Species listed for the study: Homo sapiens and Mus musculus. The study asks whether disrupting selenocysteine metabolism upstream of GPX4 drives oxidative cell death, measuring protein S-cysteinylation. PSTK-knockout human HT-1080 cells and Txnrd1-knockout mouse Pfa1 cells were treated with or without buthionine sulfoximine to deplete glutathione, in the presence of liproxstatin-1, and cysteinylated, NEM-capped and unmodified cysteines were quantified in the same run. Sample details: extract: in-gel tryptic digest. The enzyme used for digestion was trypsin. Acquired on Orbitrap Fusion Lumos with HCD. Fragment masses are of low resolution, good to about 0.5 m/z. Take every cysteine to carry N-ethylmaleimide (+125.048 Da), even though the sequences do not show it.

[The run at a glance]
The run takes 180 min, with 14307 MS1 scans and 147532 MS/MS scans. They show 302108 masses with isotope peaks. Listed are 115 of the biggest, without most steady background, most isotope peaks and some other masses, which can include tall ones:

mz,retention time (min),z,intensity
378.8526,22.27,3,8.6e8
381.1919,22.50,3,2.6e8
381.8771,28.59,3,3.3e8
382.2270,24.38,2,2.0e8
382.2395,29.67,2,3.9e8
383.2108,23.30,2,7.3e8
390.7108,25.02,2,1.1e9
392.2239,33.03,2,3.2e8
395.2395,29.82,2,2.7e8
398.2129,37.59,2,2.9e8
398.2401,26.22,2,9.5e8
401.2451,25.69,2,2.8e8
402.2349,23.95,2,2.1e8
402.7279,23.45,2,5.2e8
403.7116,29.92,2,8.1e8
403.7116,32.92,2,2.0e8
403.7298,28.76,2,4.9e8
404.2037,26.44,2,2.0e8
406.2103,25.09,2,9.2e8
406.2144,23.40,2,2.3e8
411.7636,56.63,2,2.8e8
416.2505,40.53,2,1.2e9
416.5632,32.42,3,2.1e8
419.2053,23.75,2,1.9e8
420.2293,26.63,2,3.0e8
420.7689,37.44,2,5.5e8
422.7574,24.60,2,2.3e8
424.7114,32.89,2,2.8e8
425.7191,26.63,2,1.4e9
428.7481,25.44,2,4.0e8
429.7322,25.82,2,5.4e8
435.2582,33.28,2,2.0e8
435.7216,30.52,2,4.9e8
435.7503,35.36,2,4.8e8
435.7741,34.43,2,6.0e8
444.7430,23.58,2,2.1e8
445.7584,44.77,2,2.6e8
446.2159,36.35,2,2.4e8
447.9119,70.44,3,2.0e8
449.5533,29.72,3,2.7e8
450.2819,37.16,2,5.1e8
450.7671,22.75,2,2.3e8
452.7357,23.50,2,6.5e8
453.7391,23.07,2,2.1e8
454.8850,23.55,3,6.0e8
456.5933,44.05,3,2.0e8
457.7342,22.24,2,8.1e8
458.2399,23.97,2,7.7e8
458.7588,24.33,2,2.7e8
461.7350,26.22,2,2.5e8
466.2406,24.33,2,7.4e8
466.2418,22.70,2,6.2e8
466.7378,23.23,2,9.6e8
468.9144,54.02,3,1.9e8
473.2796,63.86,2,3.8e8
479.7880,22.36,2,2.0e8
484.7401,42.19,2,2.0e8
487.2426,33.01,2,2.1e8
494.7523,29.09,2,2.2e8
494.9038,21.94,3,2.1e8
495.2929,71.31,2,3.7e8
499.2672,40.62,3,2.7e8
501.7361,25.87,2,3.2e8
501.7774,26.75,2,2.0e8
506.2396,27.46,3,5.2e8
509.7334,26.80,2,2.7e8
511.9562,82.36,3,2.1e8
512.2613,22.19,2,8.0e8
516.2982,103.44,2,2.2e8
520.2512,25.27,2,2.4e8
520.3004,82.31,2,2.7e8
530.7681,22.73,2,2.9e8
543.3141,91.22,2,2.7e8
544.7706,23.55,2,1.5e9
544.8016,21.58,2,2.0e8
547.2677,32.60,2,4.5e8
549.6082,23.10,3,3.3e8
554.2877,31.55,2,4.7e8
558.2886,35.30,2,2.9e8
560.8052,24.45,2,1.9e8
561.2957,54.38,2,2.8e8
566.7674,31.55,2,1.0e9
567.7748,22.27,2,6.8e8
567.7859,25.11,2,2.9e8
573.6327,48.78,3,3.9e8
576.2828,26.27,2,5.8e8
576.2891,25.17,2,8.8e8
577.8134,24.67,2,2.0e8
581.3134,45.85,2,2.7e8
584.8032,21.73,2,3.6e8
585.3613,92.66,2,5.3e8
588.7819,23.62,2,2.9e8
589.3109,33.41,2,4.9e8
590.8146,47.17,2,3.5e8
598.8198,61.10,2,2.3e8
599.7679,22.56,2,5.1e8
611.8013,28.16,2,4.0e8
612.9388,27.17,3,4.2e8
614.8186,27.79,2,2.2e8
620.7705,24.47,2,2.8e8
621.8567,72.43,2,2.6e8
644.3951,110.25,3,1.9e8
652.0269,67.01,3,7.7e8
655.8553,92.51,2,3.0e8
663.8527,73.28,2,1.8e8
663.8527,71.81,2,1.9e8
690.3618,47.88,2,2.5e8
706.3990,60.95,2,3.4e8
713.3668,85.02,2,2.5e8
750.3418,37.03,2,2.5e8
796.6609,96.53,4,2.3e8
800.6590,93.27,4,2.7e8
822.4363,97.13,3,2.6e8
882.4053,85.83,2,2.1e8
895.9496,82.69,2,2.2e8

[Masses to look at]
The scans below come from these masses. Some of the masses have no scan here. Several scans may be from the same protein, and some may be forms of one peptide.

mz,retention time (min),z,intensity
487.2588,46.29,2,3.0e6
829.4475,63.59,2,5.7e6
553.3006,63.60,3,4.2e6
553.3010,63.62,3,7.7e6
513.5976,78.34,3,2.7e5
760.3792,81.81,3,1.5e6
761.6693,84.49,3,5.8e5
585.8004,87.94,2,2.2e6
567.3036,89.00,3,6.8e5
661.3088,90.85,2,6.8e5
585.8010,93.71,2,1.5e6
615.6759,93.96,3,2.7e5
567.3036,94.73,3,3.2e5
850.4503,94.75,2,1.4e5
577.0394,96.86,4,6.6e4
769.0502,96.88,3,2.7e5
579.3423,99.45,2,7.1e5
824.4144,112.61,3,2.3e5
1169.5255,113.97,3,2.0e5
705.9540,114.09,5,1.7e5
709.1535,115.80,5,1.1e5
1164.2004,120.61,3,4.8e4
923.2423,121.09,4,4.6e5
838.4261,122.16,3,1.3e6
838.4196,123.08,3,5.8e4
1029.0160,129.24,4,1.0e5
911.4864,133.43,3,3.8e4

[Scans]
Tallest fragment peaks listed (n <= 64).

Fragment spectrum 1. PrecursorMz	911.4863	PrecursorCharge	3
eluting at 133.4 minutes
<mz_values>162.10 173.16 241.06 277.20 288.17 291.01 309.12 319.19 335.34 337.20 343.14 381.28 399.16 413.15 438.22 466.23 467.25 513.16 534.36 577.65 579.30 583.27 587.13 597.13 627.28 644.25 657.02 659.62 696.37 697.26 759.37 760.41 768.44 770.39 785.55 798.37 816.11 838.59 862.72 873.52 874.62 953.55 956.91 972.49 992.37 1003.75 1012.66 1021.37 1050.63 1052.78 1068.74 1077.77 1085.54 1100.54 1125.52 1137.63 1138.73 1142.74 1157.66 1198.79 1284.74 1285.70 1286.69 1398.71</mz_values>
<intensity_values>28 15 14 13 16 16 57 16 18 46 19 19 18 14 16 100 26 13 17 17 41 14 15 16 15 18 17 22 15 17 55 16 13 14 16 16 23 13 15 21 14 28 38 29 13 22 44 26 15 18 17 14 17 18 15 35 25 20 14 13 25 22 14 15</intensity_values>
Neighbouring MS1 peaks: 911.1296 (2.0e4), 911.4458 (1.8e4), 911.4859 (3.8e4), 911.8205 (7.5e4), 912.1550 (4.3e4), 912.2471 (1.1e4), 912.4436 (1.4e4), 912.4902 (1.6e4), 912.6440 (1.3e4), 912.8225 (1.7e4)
Proposed sequence: (+42.01)-FFELIQGTEIDIFSYKPTLLTSK [fairly confident, 85%]
Protein: Cap-specific mRNA (nucleoside-2'-O-)-methyltransferase 1 (CMTR1, Q8N1G2, Homo sapiens)
What each peak is:
162.10 a1
309.12 a2
319.19 b2-H2O
335.34 y3
337.20 b2
438.22 a3
466.23 b3
467.25 b3 M+1
579.30 b4
759.37 y7
760.41 y7 M+1
798.37 b13^2
956.91 y17^2
1021.37 y18^2
1050.63 y9
1068.74 y19-H2O^2
1077.77 y19^2 or b18-H2O^2
1137.63 y10
1138.73 y10 M+1
1198.79 y21^2
1284.74 y11
1285.70 y11 M+1

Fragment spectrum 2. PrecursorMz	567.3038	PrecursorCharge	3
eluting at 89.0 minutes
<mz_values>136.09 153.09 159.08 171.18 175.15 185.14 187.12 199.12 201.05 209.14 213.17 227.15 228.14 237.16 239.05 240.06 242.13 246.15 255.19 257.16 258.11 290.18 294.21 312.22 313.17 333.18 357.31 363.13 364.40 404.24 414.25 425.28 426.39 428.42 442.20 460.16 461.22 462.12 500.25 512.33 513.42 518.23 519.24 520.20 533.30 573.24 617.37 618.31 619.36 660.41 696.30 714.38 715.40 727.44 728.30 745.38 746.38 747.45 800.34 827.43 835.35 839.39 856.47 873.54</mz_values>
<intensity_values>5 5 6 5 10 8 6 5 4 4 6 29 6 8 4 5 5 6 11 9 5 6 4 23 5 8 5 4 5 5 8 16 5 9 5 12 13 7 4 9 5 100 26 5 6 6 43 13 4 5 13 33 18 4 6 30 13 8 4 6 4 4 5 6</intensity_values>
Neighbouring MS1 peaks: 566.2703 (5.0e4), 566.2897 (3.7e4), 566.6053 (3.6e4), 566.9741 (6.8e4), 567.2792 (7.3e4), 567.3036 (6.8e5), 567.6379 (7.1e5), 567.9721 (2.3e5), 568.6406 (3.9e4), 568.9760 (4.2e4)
Proposed sequence: (+42.01)-VIGLSSDLQQVGGASAR [fairly confident, 85%]
Protein: Eukaryotic translation initiation factor 3 subunit F (EIF3F, O00303, Homo sapiens)
What each peak is:
175.15 y1
227.15 a2
237.16 b2-H2O
246.15 y2
255.19 b2
294.21 b3-H2O
312.22 b3
333.18 y3
404.24 y4
414.25 b8^2
425.28 b4
426.39 b4 M+1
428.42 y9-H2O^2
461.22 y5
500.25 y6-H2O
512.33 b5
518.23 y6
519.24 y6 M+1
617.37 y7
618.31 y7 M+1
696.30 b7-H2O
714.38 b7
715.40 b7 M+1
745.38 y8
746.38 y8 M+1
827.43 b8
873.54 y9

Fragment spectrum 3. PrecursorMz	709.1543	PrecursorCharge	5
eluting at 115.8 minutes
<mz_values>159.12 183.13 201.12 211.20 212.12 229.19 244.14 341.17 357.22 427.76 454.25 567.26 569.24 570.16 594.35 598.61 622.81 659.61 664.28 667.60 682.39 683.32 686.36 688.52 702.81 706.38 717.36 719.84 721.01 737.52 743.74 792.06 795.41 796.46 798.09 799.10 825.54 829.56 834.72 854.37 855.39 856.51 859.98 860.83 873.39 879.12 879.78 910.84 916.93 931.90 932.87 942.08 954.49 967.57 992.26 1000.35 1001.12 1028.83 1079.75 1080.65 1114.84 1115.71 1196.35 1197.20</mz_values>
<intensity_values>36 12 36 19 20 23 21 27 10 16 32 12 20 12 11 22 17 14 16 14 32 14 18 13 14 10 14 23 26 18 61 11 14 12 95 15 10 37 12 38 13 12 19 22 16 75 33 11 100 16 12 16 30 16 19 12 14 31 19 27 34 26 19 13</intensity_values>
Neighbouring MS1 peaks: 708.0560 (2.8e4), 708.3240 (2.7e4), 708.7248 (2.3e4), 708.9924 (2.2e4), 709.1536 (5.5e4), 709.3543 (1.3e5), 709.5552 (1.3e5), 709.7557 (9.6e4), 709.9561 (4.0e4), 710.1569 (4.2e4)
Proposed sequence: (+42.01)-VSPNELILGWYATGHDITEHSVLIHEYYSR [fairly confident, 85%]
Protein: Eukaryotic translation initiation factor 3 subunit F (EIF3F, O00303, Homo sapiens)
What each peak is:
159.12 imm W
201.12 a2
211.20 b2-H2O
229.19 b2
244.14 y2-H2O
427.76 y6^2
569.24 b5
664.28 b6-H2O
682.39 b6
683.32 b6 M+1
686.36 y17^3
717.36 y5
743.74 y19^3
795.41 b7
798.09 y20^3
854.37 y6
855.39 y6 M+1
879.12 y22^3
916.93 y23^3
967.57 y7
1000.35 y16^2
1028.83 y17^2
1080.65 y8
1114.84 y19^2
1196.35 y20^2

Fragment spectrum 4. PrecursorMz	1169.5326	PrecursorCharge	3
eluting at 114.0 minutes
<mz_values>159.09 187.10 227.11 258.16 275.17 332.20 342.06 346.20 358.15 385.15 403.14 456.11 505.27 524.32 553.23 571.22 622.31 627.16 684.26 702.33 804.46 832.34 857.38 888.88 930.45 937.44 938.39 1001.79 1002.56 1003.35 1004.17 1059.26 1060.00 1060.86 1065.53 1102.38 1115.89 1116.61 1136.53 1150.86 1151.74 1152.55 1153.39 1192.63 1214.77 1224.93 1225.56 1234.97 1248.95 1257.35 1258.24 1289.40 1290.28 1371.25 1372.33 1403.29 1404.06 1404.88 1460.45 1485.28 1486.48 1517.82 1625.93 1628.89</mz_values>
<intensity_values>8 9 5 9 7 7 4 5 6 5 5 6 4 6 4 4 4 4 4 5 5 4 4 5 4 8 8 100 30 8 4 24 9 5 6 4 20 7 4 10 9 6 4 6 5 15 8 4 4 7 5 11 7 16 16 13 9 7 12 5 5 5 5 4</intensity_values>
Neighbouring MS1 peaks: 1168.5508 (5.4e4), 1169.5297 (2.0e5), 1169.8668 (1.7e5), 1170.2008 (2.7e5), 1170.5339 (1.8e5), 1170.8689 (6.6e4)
Proposed sequence: GEASEDLCEM(+15.99)ALDPELLLLRDDGEEEFAGAK [fairly confident, 90%]
Protein: Cell cycle and apoptosis regulator protein 2 (CCAR2, Q8N163, Homo sapiens)
What each peak is:
159.09 a2
187.10 b2
258.16 b3
275.17 y3
346.20 y4
456.11 b5-H2O
571.22 b6-H2O
622.31 y6
684.26 b7-H2O
702.33 b7
857.38 b15-H2O^2
930.45 b8
937.44 y9
1001.79 y18^2
1059.26 y19^2 or b9
1115.89 y20^2
1150.86 y30^3 or y21^2
1224.93 y22^2
1289.40 y23^2
1403.29 y24^2

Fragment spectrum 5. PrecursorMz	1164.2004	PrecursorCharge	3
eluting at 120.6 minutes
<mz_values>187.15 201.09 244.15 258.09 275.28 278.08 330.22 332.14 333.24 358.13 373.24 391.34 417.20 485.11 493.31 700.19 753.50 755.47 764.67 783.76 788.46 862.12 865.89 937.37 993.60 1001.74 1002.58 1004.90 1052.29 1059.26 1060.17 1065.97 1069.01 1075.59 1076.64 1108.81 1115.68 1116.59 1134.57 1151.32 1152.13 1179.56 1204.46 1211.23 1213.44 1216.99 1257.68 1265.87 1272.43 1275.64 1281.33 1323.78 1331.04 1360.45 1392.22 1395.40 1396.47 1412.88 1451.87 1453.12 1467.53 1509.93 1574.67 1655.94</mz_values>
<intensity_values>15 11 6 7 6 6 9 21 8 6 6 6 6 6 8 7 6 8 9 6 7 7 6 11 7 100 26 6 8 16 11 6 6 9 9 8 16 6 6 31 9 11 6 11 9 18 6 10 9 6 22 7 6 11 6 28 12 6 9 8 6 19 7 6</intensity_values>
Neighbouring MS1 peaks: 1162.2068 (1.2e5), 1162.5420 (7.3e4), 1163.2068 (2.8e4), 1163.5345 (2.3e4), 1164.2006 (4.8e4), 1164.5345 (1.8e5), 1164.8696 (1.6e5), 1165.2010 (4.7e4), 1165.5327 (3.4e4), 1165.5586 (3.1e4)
Relative to scan 4, this peptide measures about 16.00 Da lighter. The peaks in common include scan 4's b2, y3, y9, y18^2 and y20^2. Moved by the same mass, divided by the ion's charge: scan 4's y22^2 to 1216.99, y23^2 to 1281.33, y24^2 to 1395.40.
Proposed sequence: GEASEDLCEMALDPELLLLRDDGEEEFAGAK [fairly confident, 90%]
Protein: Cell cycle and apoptosis regulator protein 2 (CCAR2, Q8N163, Homo sapiens)
What each peak is:
187.15 b2
201.09 y2-NH3
275.28 y3
493.31 y5
937.37 y9
1001.74 y18^2
1052.29 y10
1059.26 b9 or y19^2
1075.59 b19-H2O^2
1115.68 y20^2
1151.32 y21^2
1211.23 b21-H2O^2
1216.99 y22^2
1272.43 y23-H2O^2 or y23-NH3^2
1281.33 y23^2
1395.40 y24^2
1451.87 y25^2

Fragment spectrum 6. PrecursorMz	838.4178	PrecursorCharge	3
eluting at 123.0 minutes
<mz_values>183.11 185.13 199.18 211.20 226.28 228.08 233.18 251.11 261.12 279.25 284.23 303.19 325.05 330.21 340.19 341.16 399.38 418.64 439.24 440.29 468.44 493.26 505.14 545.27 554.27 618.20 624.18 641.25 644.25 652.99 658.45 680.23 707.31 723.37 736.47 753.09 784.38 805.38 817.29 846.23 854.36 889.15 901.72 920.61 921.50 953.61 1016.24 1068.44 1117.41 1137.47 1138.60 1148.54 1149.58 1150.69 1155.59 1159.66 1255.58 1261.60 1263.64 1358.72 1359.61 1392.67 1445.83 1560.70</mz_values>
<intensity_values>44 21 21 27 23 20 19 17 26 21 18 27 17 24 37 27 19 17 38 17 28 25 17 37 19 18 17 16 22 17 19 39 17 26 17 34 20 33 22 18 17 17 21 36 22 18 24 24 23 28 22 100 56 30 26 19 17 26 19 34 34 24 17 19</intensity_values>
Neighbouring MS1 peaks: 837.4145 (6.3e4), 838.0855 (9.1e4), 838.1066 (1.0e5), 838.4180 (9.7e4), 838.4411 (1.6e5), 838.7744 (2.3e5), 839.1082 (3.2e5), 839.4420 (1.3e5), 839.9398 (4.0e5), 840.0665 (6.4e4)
Proposed sequence: (+42.01)-VHLTPYTVDSPICDFLELQR [leaning, 70%]
Protein: Cell cycle and apoptosis regulator protein 2 (CCAR2, Q8N163, Homo sapiens), if the peptide is right
What each peak is:
251.11 a2
261.12 b2-H2O
279.25 b2
303.19 y2
493.26 b4
545.27 y4
658.45 y5
680.23 y10^2
723.37 y11^2
805.38 y6
854.36 b7
920.61 y7
921.50 y7 M+1
953.61 b8 or y15-H2O^2
1068.44 b9
1148.54 y8
1149.58 y8 M+1
1155.59 b10
1261.60 y9
1358.72 y10
1359.61 y10 M+1
1445.83 y11
1560.70 y12

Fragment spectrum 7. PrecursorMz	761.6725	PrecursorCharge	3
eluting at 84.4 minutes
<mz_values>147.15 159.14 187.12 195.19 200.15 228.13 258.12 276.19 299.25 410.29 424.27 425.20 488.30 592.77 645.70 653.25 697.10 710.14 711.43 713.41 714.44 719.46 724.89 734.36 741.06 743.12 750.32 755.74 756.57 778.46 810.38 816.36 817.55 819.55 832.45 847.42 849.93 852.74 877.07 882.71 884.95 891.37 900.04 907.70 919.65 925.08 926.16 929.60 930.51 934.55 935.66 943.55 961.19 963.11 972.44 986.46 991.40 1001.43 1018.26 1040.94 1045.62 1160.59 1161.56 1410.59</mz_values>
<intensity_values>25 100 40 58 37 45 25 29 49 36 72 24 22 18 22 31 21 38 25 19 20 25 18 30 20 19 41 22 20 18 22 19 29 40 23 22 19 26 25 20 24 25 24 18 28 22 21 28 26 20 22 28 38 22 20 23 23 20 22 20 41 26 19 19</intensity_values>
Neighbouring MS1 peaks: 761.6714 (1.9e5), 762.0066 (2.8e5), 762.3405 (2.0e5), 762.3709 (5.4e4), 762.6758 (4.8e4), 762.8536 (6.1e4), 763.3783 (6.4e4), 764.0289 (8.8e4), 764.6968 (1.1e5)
Proposed sequence: GHDDLGDHYLDCGDLSNALK [confident, 99%]
Protein: COP9 signalosome complex subunit 1 (GPS1, Q13098, Homo sapiens)
What each peak is:
147.15 y1
195.19 b2
424.27 b8^2
697.10 y18^3
724.89 b12-H2O^2
755.74 p-H2O^3
778.46 y13-H2O^2
817.55 y8
847.42 b8
1045.62 y9
1160.59 y10
1161.56 y10 M+1

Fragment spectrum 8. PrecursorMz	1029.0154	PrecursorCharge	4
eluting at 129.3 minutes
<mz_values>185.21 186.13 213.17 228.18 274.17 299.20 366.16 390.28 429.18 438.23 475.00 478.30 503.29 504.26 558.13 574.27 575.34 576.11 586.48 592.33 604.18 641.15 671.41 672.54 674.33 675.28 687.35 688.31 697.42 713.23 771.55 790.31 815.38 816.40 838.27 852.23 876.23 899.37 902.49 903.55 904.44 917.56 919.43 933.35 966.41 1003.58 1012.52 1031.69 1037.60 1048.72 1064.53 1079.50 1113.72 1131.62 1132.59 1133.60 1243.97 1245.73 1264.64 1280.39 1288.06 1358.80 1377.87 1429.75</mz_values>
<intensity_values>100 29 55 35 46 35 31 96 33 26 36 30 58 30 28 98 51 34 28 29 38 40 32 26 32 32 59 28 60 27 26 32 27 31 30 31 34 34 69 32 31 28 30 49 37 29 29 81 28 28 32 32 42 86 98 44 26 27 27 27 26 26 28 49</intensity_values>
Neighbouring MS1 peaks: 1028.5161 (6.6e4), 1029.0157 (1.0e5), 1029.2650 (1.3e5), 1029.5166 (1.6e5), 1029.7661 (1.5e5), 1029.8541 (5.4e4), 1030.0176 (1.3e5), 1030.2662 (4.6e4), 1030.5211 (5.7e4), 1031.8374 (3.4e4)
Proposed sequence: IVPDDFETM(+15.99)LNSNINDLLM(+15.99)VTYLANLTQSQIALNEK [fairly confident, 90%]
Protein: Eukaryotic translation initiation factor 3 subunit F (EIF3F, O00303, Homo sapiens)
What each peak is:
185.21 a2
213.17 b2
390.28 y3
503.29 y4
574.27 y5
687.35 b6 or y6
815.38 y7
816.40 b7
899.37 b8-H2O
902.49 y8
903.55 y8 M+1
917.56 b8
1012.52 y9-H2O
1064.53 b9
1131.62 y10
1245.73 y22-H2O^2
1358.80 y12
1429.75 y13

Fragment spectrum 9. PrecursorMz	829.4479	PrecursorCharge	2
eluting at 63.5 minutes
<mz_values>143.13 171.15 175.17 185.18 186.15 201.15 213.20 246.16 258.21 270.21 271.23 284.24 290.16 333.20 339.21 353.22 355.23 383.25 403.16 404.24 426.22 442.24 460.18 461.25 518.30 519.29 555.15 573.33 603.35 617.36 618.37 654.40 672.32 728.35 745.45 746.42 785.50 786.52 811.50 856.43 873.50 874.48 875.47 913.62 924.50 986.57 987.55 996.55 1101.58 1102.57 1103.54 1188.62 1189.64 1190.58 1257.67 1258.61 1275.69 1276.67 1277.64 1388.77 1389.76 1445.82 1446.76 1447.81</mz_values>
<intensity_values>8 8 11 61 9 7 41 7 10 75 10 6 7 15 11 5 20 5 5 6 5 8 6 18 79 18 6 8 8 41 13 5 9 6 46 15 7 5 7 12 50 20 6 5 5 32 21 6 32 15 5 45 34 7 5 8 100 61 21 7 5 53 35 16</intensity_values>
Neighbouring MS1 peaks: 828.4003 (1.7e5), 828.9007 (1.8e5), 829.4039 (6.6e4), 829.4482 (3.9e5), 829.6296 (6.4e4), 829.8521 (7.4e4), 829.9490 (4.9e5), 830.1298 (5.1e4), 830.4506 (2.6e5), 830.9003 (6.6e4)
Compared with scan 2, the neutral mass is about 42.01 Da lighter. Recurring here: scan 2's y2, y3, y4, y5, y6, y7, y8 and y9. Moved by the same mass: scan 2's b2 to 213.20, b3 to 270.21, b4 to 383.25, b7 to 672.32, b8 to 785.50.
Proposed sequence: VIGLSSDLQQVGGASAR [confident, 99%]
Protein: Eukaryotic translation initiation factor 3 subunit F (EIF3F, O00303, Homo sapiens)
What each peak is:
175.17 y1
185.18 a2
213.20 b2
246.16 y2
270.21 b3
333.20 y3
355.23 a4
383.25 b4
404.24 y4
442.24 a5
461.25 y5
518.30 y6
519.29 y6 M+1
617.36 y7
618.37 y7 M+1
654.40 b7-H2O
672.32 b7
728.35 y8-NH3
745.45 y8
746.42 y8 M+1
785.50 b8
856.43 y9-NH3
873.50 y9
874.48 y9 M+1
913.62 b9
986.57 y10
987.55 y10 M+1
1101.58 y11
1102.57 y11 M+1
1188.62 y12
1189.64 y12 M+1
1257.67 y13-H2O
1258.61 y13-NH3
1275.69 y13
1276.67 y13 M+1
1388.77 y14
1389.76 y14 M+1
1445.82 y15
1446.76 y15 M+1

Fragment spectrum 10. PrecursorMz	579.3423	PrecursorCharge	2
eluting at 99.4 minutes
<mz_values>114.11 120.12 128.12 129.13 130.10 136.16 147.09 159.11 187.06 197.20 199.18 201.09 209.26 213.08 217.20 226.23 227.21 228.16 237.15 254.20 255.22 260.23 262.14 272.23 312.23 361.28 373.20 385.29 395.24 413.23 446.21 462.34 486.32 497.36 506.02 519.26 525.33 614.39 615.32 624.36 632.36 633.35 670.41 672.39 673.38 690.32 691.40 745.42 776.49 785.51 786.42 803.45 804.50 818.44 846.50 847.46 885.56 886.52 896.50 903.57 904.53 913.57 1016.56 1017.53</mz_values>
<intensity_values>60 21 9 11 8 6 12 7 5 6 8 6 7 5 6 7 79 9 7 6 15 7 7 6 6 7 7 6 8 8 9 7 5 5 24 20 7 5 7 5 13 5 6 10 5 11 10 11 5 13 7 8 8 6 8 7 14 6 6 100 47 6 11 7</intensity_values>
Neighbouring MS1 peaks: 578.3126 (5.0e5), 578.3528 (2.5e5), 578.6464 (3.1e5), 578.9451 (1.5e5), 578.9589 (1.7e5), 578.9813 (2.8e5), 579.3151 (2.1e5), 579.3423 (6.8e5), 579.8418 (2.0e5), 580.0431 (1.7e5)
Proposed sequence: (+42.01)-VIGTLLGTVDK [leaning, 80%]
Protein: Eukaryotic translation initiation factor 3 subunit F (EIF3F, O00303, Homo sapiens), if the peptide is right
What each peak is:
114.11 a1
129.13 y1-H2O
147.09 y1
227.21 a2
237.15 b2-H2O
255.22 b2
260.23 y5^2
262.14 y2
312.23 b3
361.28 y3
373.20 y7^2
385.29 a4
395.24 b4-H2O
413.23 b4
462.34 y4
519.26 y5
614.39 y6-H2O
615.32 y6-NH3
632.36 y6
633.35 y6 M+1
745.42 y7
846.50 y8
885.56 y9-H2O
896.50 b9
903.57 y9
904.53 y9 M+1
1016.56 y10
1017.53 y10 M+1

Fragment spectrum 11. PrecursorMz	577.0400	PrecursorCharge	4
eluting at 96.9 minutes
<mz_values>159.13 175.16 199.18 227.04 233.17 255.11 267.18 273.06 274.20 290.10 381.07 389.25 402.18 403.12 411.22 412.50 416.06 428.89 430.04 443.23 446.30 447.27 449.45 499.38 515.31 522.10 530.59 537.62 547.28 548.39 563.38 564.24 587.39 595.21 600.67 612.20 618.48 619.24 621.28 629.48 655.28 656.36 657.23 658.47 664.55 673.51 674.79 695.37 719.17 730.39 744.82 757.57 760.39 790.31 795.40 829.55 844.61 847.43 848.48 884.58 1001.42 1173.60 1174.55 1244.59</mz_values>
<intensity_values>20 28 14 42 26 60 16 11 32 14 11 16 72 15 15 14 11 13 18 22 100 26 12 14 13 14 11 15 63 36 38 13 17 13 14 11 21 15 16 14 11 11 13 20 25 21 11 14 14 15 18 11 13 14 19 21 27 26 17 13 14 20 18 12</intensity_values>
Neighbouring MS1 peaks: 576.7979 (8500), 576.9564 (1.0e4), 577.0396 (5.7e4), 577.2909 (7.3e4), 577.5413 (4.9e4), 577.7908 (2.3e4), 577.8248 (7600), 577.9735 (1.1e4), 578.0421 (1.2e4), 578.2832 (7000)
Proposed sequence: (+26.02)-VEFLPVHWHSSLGGDATGVDR [fairly confident, 90%]
Protein: SEC23-interacting protein (SEC23IP, Q9Y6Y8, Homo sapiens)
What each peak is:
159.13 imm W
175.16 y1
227.04 a2
255.11 b2
274.20 y5^2
290.10 y2
389.25 y3
402.18 b3
403.12 b3 M+1
446.30 y4
447.27 y4 M+1
515.31 b4
547.28 y5
563.38 b15^3
618.48 y6
664.55 b11-H2O^2
673.51 b11^2
790.31 y8
844.61 b15^2
847.43 y9

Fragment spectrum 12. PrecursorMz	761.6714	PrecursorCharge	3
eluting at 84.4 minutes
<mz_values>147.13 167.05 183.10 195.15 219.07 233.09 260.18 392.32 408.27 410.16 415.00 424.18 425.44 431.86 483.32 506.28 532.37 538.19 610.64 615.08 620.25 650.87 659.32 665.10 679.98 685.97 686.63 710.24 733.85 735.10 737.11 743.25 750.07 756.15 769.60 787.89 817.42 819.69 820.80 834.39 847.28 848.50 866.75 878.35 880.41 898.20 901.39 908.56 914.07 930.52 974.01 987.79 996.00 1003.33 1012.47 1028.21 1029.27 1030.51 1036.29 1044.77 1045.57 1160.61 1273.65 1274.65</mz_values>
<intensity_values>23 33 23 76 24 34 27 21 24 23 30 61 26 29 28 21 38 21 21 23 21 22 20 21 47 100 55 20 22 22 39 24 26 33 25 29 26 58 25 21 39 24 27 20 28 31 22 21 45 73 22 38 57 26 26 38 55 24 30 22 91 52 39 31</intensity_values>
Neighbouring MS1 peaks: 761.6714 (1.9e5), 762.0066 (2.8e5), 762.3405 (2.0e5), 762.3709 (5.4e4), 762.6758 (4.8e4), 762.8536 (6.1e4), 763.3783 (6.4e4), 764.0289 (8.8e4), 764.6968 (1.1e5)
The same precursor as scan 7 and at about the same time. The peaks in common include scan 7's b2, b8, b8^2, y1, y8, y9 and y10.
Proposed sequence: GHDDLGDHYLDCGDLSNALK [confident, 99%]
Protein: COP9 signalosome complex subunit 1 (GPS1, Q13098, Homo sapiens)
What each peak is:
147.13 y1
167.05 a2
195.15 b2
260.18 y2
424.18 b8^2
532.37 y5
538.19 b5
710.24 b7
733.85 b12^2
817.42 y8
819.69 b14^2
847.28 b8
987.79 y17^2
1012.47 b18^2
1045.57 y9
1160.61 y10
1273.65 y11
1274.65 y11 M+1

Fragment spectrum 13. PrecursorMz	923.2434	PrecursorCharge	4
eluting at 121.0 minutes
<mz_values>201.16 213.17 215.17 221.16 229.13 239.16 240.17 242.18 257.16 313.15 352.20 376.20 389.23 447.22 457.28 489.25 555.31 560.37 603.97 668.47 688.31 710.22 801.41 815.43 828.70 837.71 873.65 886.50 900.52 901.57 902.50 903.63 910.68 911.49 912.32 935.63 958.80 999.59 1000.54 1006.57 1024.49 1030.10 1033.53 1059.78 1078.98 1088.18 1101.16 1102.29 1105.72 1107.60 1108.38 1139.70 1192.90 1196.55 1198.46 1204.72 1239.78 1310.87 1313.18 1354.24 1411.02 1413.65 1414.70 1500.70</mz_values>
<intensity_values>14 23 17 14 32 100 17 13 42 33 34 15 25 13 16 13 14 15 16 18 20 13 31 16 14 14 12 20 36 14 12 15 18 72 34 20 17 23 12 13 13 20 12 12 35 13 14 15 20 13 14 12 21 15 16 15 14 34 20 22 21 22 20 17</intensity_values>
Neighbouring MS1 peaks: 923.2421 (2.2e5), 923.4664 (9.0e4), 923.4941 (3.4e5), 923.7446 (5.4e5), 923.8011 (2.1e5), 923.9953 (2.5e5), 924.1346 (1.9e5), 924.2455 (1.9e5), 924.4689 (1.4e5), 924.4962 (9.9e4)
Proposed sequence: (+42.01)-LTISPDYAYGATGHPGIIPPHATLVFDVELLKLE [doubtful, 35%]
Protein: Peptidyl-prolyl cis-trans isomerase FKBP1A (FKBP1A, P62942, Homo sapiens) (or a close relative), if the peptide is right
What each peak is:
229.13 a2
239.16 b2-H2O
257.16 b2
352.20 b3-H2O
389.23 y3
457.28 b4
710.22 y12^2
903.63 b8
911.49 b26^3 or y16^2
935.63 b18^2
958.80 y8 or y17-H2O^2
1024.49 y18^2
1078.98 y30^3
1101.16 y20^2 or b21^2
1105.72 y9
1198.46 y22^2
1204.72 y10
1313.18 y25^2

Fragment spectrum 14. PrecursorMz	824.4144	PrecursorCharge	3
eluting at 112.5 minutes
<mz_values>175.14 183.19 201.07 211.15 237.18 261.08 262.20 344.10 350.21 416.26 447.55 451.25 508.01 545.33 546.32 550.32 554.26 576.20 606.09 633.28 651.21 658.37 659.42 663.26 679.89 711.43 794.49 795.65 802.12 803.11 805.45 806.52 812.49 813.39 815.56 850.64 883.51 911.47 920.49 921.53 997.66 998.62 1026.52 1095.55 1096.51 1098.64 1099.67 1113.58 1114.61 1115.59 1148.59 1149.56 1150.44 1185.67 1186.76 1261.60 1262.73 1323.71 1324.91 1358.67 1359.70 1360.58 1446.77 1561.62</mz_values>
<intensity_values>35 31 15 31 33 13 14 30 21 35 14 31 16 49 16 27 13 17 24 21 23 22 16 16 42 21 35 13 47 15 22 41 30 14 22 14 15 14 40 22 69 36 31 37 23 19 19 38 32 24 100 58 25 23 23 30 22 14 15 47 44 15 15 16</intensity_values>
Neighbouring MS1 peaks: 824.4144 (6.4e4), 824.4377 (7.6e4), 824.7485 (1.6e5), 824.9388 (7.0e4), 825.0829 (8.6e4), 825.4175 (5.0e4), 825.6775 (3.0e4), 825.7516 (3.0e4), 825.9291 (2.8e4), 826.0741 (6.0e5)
Proposed sequence: VHLTPYTVDSPICDFLELQR [confident, 99%]
Protein: Cell cycle and apoptosis regulator protein 2 (CCAR2, Q8N163, Homo sapiens)
What each peak is:
175.14 y1
237.18 b2
350.21 b3
416.26 y3
451.25 b4
545.33 y4
546.32 y4 M+1
606.09 b11^2
658.37 y5
679.89 y10^2
711.43 b6
805.45 y6
812.49 b7
813.39 b7 M+1
883.51 a8
911.47 b8
920.49 y7
921.53 y7 M+1
1026.52 b9
1095.55 b10-H2O
1096.51 b10-H2O M+1
1113.58 b10
1114.61 b10 M+1
1148.59 y8
1149.56 y8 M+1
1261.60 y9
1262.73 y9 M+1
1323.71 b12
1358.67 y10
1359.70 y10 M+1

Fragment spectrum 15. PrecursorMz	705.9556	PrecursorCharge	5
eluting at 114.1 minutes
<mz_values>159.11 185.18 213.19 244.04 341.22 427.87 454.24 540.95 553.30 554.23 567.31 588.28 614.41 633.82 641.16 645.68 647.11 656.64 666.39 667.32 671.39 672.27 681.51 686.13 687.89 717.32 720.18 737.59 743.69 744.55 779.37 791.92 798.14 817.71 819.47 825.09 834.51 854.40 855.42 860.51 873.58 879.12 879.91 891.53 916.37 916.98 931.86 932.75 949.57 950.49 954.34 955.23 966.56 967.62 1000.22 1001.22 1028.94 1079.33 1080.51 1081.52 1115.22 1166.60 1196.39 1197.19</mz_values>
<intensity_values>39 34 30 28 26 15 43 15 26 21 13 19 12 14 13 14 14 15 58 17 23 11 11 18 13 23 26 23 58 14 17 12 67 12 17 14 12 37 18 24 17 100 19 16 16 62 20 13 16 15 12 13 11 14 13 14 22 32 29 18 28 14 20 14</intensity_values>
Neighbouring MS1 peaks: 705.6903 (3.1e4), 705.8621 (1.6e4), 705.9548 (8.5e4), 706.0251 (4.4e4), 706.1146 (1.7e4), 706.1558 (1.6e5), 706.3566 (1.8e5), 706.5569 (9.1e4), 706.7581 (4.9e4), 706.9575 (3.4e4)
Compared with scan 3, this peptide measures about 15.99 Da lighter. Shared peaks include that scan's y6, y6^2, y7, y16^2, y19^3, y20^2, y20^3 and y22^3. Shifted by that mass: scan 3's b2 to 213.19, b5 to 553.30, b6 to 666.39, b7 to 779.37.
Proposed sequence: (+26.02)-VSPNELILGWYATGHDITEHSVLIHEYYSR [fairly confident, 90%]
Protein: Eukaryotic translation initiation factor 3 subunit F (EIF3F, O00303, Homo sapiens)
What each peak is:
159.11 imm W
185.18 a2
213.19 b2
427.87 y6^2
540.95 y8^2
553.30 b5
588.28 y4
633.82 y10^2
666.39 b6
667.32 b6 M+1
717.32 y5
743.69 y19^3
779.37 b7
798.14 y20^3
854.40 y6
855.42 y6 M+1
879.12 y22^3
949.57 b9
967.62 y7
1000.22 y16^2
1079.33 y18^2
1196.39 y20^2

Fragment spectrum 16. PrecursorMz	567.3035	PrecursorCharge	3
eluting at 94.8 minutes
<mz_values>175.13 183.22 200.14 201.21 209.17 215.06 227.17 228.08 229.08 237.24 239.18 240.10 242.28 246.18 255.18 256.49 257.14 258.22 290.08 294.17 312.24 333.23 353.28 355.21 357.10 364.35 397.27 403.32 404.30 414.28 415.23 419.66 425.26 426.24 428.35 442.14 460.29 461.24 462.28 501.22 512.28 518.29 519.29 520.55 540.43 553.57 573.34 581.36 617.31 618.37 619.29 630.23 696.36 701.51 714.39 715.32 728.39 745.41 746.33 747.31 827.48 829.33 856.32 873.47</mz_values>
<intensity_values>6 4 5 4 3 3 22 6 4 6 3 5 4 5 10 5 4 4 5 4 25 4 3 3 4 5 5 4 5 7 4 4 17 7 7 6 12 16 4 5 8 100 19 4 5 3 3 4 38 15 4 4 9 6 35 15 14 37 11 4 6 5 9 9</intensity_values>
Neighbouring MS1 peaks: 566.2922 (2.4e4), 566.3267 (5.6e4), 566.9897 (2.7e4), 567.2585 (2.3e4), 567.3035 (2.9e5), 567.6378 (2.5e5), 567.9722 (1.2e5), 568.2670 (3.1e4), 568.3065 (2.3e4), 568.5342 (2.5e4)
Same precursor as scan 2, but 6 min later. Recurring here: that scan's y2, y3, y4, y5, y6, y7, y8 and y9.
Proposed sequence: (+42.01)-VIGLSSDLQQVGGASAR [fairly confident, 90%]
Protein: Eukaryotic translation initiation factor 3 subunit F (EIF3F, O00303, Homo sapiens)
What each peak is:
175.13 y1
227.17 a2
246.18 y2
255.18 b2
294.17 b3-H2O
312.24 b3
333.23 y3
404.30 y4
414.28 b8^2
425.26 b4
426.24 b4 M+1
461.24 y5
462.28 y5 M+1
501.22 y6-NH3
512.28 b5
518.29 y6
519.29 y6 M+1
581.36 b6-H2O
617.31 y7
618.37 y7 M+1
696.36 b7-H2O
714.39 b7
715.32 b7 M+1
745.41 y8
746.33 y8 M+1
827.48 b8
873.47 y9

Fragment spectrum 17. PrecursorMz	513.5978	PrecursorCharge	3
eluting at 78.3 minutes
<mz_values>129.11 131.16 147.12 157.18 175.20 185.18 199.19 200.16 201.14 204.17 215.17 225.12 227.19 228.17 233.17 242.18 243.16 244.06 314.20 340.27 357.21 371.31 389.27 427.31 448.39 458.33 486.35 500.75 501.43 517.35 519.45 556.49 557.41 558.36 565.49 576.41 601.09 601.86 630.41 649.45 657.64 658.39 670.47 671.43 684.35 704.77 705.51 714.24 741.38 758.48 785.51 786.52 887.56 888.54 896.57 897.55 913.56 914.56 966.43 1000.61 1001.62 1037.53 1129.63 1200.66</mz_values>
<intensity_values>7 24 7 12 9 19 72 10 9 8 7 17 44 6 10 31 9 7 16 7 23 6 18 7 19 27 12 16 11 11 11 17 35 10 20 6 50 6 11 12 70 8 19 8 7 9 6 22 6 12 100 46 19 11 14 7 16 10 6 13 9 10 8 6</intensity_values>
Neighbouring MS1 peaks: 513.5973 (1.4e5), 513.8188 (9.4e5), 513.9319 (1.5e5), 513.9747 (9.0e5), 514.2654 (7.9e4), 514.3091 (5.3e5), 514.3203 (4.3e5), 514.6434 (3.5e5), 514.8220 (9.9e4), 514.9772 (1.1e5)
Proposed sequence: LQFIADHCPTLR [confident, 99%]
Protein: COP9 signalosome complex subunit 1 (GPS1, Q13098, Homo sapiens)
What each peak is:
157.18 y1-H2O
175.20 y1
225.12 b2-NH3
242.18 b2
389.27 y3 or b3
486.35 y4
519.45 y8^2
649.45 y10^2
670.47 b6-H2O
671.43 b6-H2O M+1
714.24 y5
966.43 y7
1037.53 y8

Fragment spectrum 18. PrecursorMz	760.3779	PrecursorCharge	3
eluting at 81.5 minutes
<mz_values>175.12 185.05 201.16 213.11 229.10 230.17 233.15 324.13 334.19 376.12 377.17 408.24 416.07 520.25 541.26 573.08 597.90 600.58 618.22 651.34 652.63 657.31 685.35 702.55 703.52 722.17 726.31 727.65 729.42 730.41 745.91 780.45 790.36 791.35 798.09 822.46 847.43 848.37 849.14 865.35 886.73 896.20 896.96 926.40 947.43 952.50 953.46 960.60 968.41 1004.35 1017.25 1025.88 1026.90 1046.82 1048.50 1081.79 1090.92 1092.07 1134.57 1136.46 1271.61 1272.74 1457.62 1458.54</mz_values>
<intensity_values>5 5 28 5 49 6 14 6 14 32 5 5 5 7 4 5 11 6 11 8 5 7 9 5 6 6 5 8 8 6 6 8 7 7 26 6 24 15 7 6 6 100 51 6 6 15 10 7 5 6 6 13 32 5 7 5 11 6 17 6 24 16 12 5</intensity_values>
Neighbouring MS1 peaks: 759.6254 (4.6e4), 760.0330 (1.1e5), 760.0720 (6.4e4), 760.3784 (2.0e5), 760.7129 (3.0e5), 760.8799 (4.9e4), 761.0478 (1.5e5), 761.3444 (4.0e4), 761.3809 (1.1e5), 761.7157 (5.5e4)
Compared with scan 11, this peptide measures about 26.02 Da lighter. The peaks in common include that scan's y1, y6 and y8. Moved by the same mass: that scan's b2 to 229.10, b3 to 376.12.
Proposed sequence: VEFLPVHWHSSLGGDATGVDR [confident, 99%]
Protein: SEC23-interacting protein (SEC23IP, Q9Y6Y8, Homo sapiens)
What each peak is:
175.12 y1
201.16 a2
229.10 b2
376.12 b3
377.17 b3 M+1
597.90 y17^3
618.22 y6
651.34 b11-H2O^2
685.35 b6
729.42 y14^2
790.36 y8
798.09 y15^2
822.46 b7
847.43 y9 or y16^2
896.20 y17^2
952.50 y18^2
1025.88 y19^2
1090.92 y20^2
1134.57 y12
1271.61 y13
1272.74 y13 M+1
1457.62 y14
1458.54 y14 M+1

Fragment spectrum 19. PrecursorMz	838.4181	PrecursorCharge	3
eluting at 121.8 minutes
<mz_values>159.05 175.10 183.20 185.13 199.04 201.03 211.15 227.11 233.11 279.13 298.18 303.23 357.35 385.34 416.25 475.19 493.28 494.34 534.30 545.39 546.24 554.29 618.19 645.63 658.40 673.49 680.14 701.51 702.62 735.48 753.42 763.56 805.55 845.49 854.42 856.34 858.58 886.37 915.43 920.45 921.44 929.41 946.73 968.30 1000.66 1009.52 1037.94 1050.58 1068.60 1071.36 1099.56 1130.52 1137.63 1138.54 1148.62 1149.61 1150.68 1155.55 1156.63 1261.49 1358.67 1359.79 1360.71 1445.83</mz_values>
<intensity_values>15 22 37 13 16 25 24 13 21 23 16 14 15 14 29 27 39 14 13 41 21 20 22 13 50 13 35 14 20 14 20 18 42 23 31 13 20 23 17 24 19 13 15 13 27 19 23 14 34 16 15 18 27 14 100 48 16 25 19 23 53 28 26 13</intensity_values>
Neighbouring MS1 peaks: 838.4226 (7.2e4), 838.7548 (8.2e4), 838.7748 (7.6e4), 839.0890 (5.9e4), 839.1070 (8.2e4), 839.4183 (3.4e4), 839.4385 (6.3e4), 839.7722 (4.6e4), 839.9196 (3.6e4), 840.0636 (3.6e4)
Against scan 14, this peptide measures about 42.01 Da heavier. Recurring here: that scan's y4, y5, y6, y7, y8, y9, y10 and y10^2. Moved by the same mass: scan 14's b2 to 279.13, b4 to 493.28, b6 to 753.42, b7 to 854.42, b9 to 1068.60.
Proposed sequence: (+42.01)-VHLTPYTVDSPICDFLELQR [leaning, 80%]
Protein: Cell cycle and apoptosis regulator protein 2 (CCAR2, Q8N163, Homo sapiens), if the peptide is right
What each peak is:
175.10 y1
279.13 b2
303.23 y2
416.25 y3
475.19 b4-H2O
493.28 b4
494.34 b4 M+1
545.39 y4
658.40 y5
680.14 y10^2
735.48 b6-H2O
753.42 b6
805.55 y6
854.42 b7
920.45 y7
1050.58 b9-H2O
1068.60 b9
1130.52 y8-H2O
1148.62 y8
1149.61 y8 M+1
1155.55 b10
1156.63 b10 M+1
1261.49 y9
1358.67 y10
1359.79 y10 M+1
1445.83 y11

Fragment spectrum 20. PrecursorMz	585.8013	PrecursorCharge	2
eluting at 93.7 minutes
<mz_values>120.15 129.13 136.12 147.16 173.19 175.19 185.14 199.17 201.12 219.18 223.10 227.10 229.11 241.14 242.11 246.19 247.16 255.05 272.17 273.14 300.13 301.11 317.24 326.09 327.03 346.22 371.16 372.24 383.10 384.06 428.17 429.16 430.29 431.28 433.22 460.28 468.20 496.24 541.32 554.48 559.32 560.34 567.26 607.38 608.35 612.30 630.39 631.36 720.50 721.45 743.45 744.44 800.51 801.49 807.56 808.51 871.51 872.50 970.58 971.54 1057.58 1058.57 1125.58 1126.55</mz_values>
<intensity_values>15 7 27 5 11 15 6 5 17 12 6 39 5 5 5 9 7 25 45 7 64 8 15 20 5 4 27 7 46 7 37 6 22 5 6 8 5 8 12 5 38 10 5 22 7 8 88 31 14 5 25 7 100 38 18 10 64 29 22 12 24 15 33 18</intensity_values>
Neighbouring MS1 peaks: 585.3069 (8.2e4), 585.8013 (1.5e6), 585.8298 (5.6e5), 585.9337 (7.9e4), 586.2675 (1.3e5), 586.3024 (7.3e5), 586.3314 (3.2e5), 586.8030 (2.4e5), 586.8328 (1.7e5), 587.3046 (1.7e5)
Proposed sequence: CAAGLAELAAR [confident, 99%]
Protein: COP9 signalosome complex subunit 1 (GPS1, Q13098, Homo sapiens)
What each peak is:
175.19 y1
201.12 a1
229.11 y2-NH3
246.19 y2
272.17 a2
300.13 b2
317.24 y3
371.16 b3
428.17 b4
429.16 b4 M+1
430.29 y4
431.28 y4 M+1
541.32 b5 or y5-H2O
559.32 y5
560.34 y5 M+1
612.30 b6
630.39 y6
631.36 y6 M+1
743.45 y7
744.44 y7 M+1
800.51 y8
801.49 y8 M+1
871.51 y9
872.50 y9 M+1

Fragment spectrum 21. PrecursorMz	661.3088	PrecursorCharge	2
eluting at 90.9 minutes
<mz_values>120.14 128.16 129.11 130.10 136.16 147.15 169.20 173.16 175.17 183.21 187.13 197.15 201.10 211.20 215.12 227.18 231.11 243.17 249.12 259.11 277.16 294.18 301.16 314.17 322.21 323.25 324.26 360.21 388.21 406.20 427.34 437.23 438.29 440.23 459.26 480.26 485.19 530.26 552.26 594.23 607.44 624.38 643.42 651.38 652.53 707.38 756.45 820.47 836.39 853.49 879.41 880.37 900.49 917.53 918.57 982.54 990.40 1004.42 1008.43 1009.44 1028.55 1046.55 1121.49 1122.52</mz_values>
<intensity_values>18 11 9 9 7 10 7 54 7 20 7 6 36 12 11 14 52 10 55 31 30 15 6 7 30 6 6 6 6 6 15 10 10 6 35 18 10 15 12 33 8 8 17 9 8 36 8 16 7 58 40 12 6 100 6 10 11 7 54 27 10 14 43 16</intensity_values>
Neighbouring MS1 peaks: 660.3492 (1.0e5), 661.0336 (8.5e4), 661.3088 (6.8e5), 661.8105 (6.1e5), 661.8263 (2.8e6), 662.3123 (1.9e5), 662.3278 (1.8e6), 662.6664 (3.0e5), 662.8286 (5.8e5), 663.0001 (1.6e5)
Proposed sequence: SIIECVDDFR [confident, 99%]
Protein: SEC23-interacting protein (SEC23IP, Q9Y6Y8, Homo sapiens)
What each peak is:
120.14 imm F
173.16 a2
175.17 y1
183.21 b2-H2O
201.10 b2
314.17 b3
322.21 y2
437.23 y3
440.23 y6^2
552.26 y4
651.38 y5
879.41 y6
880.37 y6 M+1
990.40 y7-H2O
1008.43 y7
1009.44 y7 M+1
1121.49 y8
1122.52 y8 M+1

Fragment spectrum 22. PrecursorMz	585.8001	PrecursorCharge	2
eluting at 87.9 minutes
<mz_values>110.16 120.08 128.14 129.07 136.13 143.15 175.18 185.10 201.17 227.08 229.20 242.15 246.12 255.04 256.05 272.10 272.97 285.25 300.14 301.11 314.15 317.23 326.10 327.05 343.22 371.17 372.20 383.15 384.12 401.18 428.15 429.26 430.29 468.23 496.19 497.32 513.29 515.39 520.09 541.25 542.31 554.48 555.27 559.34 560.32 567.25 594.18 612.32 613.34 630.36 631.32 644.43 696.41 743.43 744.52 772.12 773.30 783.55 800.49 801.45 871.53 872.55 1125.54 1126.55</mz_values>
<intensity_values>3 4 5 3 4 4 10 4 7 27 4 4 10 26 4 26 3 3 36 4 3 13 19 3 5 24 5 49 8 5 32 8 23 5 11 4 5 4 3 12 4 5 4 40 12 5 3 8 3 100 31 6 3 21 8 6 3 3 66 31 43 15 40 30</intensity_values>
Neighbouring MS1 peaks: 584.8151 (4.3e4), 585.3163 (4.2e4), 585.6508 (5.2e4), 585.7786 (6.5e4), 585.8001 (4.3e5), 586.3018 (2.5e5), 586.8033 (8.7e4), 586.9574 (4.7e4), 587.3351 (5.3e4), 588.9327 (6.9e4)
Same precursor as scan 20, but 6 min earlier. Recurring here: that scan's y2, y3, y4, y5, y6, y7, y8 and y9.
Proposed sequence: CAAGLAELAAR [confident, 99%]
Protein: COP9 signalosome complex subunit 1 (GPS1, Q13098, Homo sapiens)
What each peak is:
175.18 y1
201.17 a1
229.20 y2-NH3
246.12 y2
272.10 a2
300.14 b2
317.23 y3
343.22 a3
371.17 b3
428.15 b4
429.26 b4 M+1
430.29 y4
513.29 a5
541.25 b5
559.34 y5
560.32 y5 M+1
612.32 b6
630.36 y6
631.32 y6 M+1
743.43 y7
744.52 y7 M+1
783.55 y8-NH3
800.49 y8
801.45 y8 M+1
871.53 y9
872.55 y9 M+1

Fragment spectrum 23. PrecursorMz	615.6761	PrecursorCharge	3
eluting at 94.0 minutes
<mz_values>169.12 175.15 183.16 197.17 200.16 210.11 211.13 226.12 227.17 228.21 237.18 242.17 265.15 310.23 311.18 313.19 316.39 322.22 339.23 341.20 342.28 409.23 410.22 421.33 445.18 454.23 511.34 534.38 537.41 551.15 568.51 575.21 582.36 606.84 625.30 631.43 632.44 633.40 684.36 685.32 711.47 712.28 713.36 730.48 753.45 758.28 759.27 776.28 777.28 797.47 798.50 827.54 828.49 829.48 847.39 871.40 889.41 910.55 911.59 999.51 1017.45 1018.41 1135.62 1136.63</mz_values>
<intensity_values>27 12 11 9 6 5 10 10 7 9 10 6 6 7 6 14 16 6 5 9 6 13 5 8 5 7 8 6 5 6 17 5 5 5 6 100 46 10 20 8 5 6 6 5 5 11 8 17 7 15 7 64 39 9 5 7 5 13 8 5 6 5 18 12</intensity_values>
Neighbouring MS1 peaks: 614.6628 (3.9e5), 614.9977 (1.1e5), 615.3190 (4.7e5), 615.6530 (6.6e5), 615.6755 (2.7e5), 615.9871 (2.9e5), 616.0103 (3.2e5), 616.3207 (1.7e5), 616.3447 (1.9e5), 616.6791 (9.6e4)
Proposed sequence: (+42.01)-QGILGAQPQLIFQPHR [fairly confident, 85%]
Protein: Cell cycle and apoptosis regulator protein 2 (CCAR2, Q8N163, Homo sapiens)
What each peak is:
175.15 y1
200.16 a2
210.11 b2-H2O
211.13 b2-NH3
228.21 b2
313.19 a3
341.20 b3
409.23 y3
410.22 y3 M+1
454.23 b4
511.34 b5
537.41 y4
568.51 y9^2
582.36 b6
684.36 y5
685.32 y5 M+1
797.47 y6
798.50 y6 M+1
910.55 y7
911.59 y7 M+1
1135.62 y9
1136.63 y9 M+1

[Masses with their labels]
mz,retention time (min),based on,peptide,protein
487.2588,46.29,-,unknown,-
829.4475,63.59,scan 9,VIGLSSDLQQVGGASAR,EIF3F
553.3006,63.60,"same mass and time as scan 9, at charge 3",VIGLSSDLQQVGGASAR,EIF3F
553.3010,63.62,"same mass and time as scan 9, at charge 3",VIGLSSDLQQVGGASAR,EIF3F
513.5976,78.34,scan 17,LQFIADHCPTLR,GPS1
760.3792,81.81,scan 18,VEFLPVHWHSSLGGDATGVDR,SEC23IP
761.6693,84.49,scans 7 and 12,GHDDLGDHYLDCGDLSNALK,GPS1
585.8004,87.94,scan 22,CAAGLAELAAR,GPS1
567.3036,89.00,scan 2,(+42.01)-VIGLSSDLQQVGGASAR,EIF3F
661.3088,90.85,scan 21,SIIECVDDFR,SEC23IP
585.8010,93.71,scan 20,CAAGLAELAAR,GPS1
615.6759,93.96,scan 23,(+42.01)-QGILGAQPQLIFQPHR,CCAR2
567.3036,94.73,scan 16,(+42.01)-VIGLSSDLQQVGGASAR,EIF3F
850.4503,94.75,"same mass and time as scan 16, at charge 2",(+42.01)-VIGLSSDLQQVGGASAR,EIF3F
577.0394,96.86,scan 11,(+26.02)-VEFLPVHWHSSLGGDATGVDR,SEC23IP
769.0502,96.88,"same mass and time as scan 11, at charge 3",(+26.02)-VEFLPVHWHSSLGGDATGVDR,SEC23IP
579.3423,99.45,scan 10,(+42.01)-VIGTLLGTVDK (uncertain),"EIF3F, if the peptide is right"
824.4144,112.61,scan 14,VHLTPYTVDSPICDFLELQR,CCAR2
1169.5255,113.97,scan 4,GEASEDLCEM(+15.99)ALDPELLLLRDDGEEEFAGAK,CCAR2
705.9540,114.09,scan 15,(+26.02)-VSPNELILGWYATGHDITEHSVLIHEYYSR,EIF3F
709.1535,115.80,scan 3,(+42.01)-VSPNELILGWYATGHDITEHSVLIHEYYSR,EIF3F
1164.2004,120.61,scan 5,GEASEDLCEMALDPELLLLRDDGEEEFAGAK,CCAR2
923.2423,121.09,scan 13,(+42.01)-LTISPDYAYGATGHPGIIPPHATLVFDVELLKLE (only a guess),"FKBP1A (or a close relative), if the peptide is right"
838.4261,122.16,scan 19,(+42.01)-VHLTPYTVDSPICDFLELQR (uncertain),"CCAR2, if the peptide is right"
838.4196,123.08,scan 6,(+42.01)-VHLTPYTVDSPICDFLELQR (uncertain),"CCAR2, if the peptide is right"
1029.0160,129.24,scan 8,IVPDDFETM(+15.99)LNSNINDLLM(+15.99)VTYLANLTQSQIALNEK,EIF3F
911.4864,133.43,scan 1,(+42.01)-FFELIQGTEIDIFSYKPTLLTSK,CMTR1

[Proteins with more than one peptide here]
- Scans 2, 3, 8, 9, 15 and 16: 3 peptides of Eukaryotic translation initiation factor 3 subunit F (EIF3F, O00303, Homo sapiens). These scans cover residues 163-192, 262-278 and 318-353 of its 357 residues. Scan 10 may belong here too.
- Scans 4, 5, 14 and 23: 3 peptides of Cell cycle and apoptosis regulator protein 2 (CCAR2, Q8N163, Homo sapiens). These scans cover residues 139-154, 226-245 and 637-667 of its 923 residues. Scans 6 and 19 may belong here too.
- Scans 7, 12, 17, 20 and 22: 3 peptides of COP9 signalosome complex subunit 1 (GPS1, Q13098, Homo sapiens). These scans cover residues 60-71, 164-183 and 251-261 of its 491 residues.
- Scans 11, 18 and 21: 2 peptides of SEC23-interacting protein (SEC23IP, Q9Y6Y8, Homo sapiens). These scans cover residues 463-472 and 495-515 of its 1000 residues.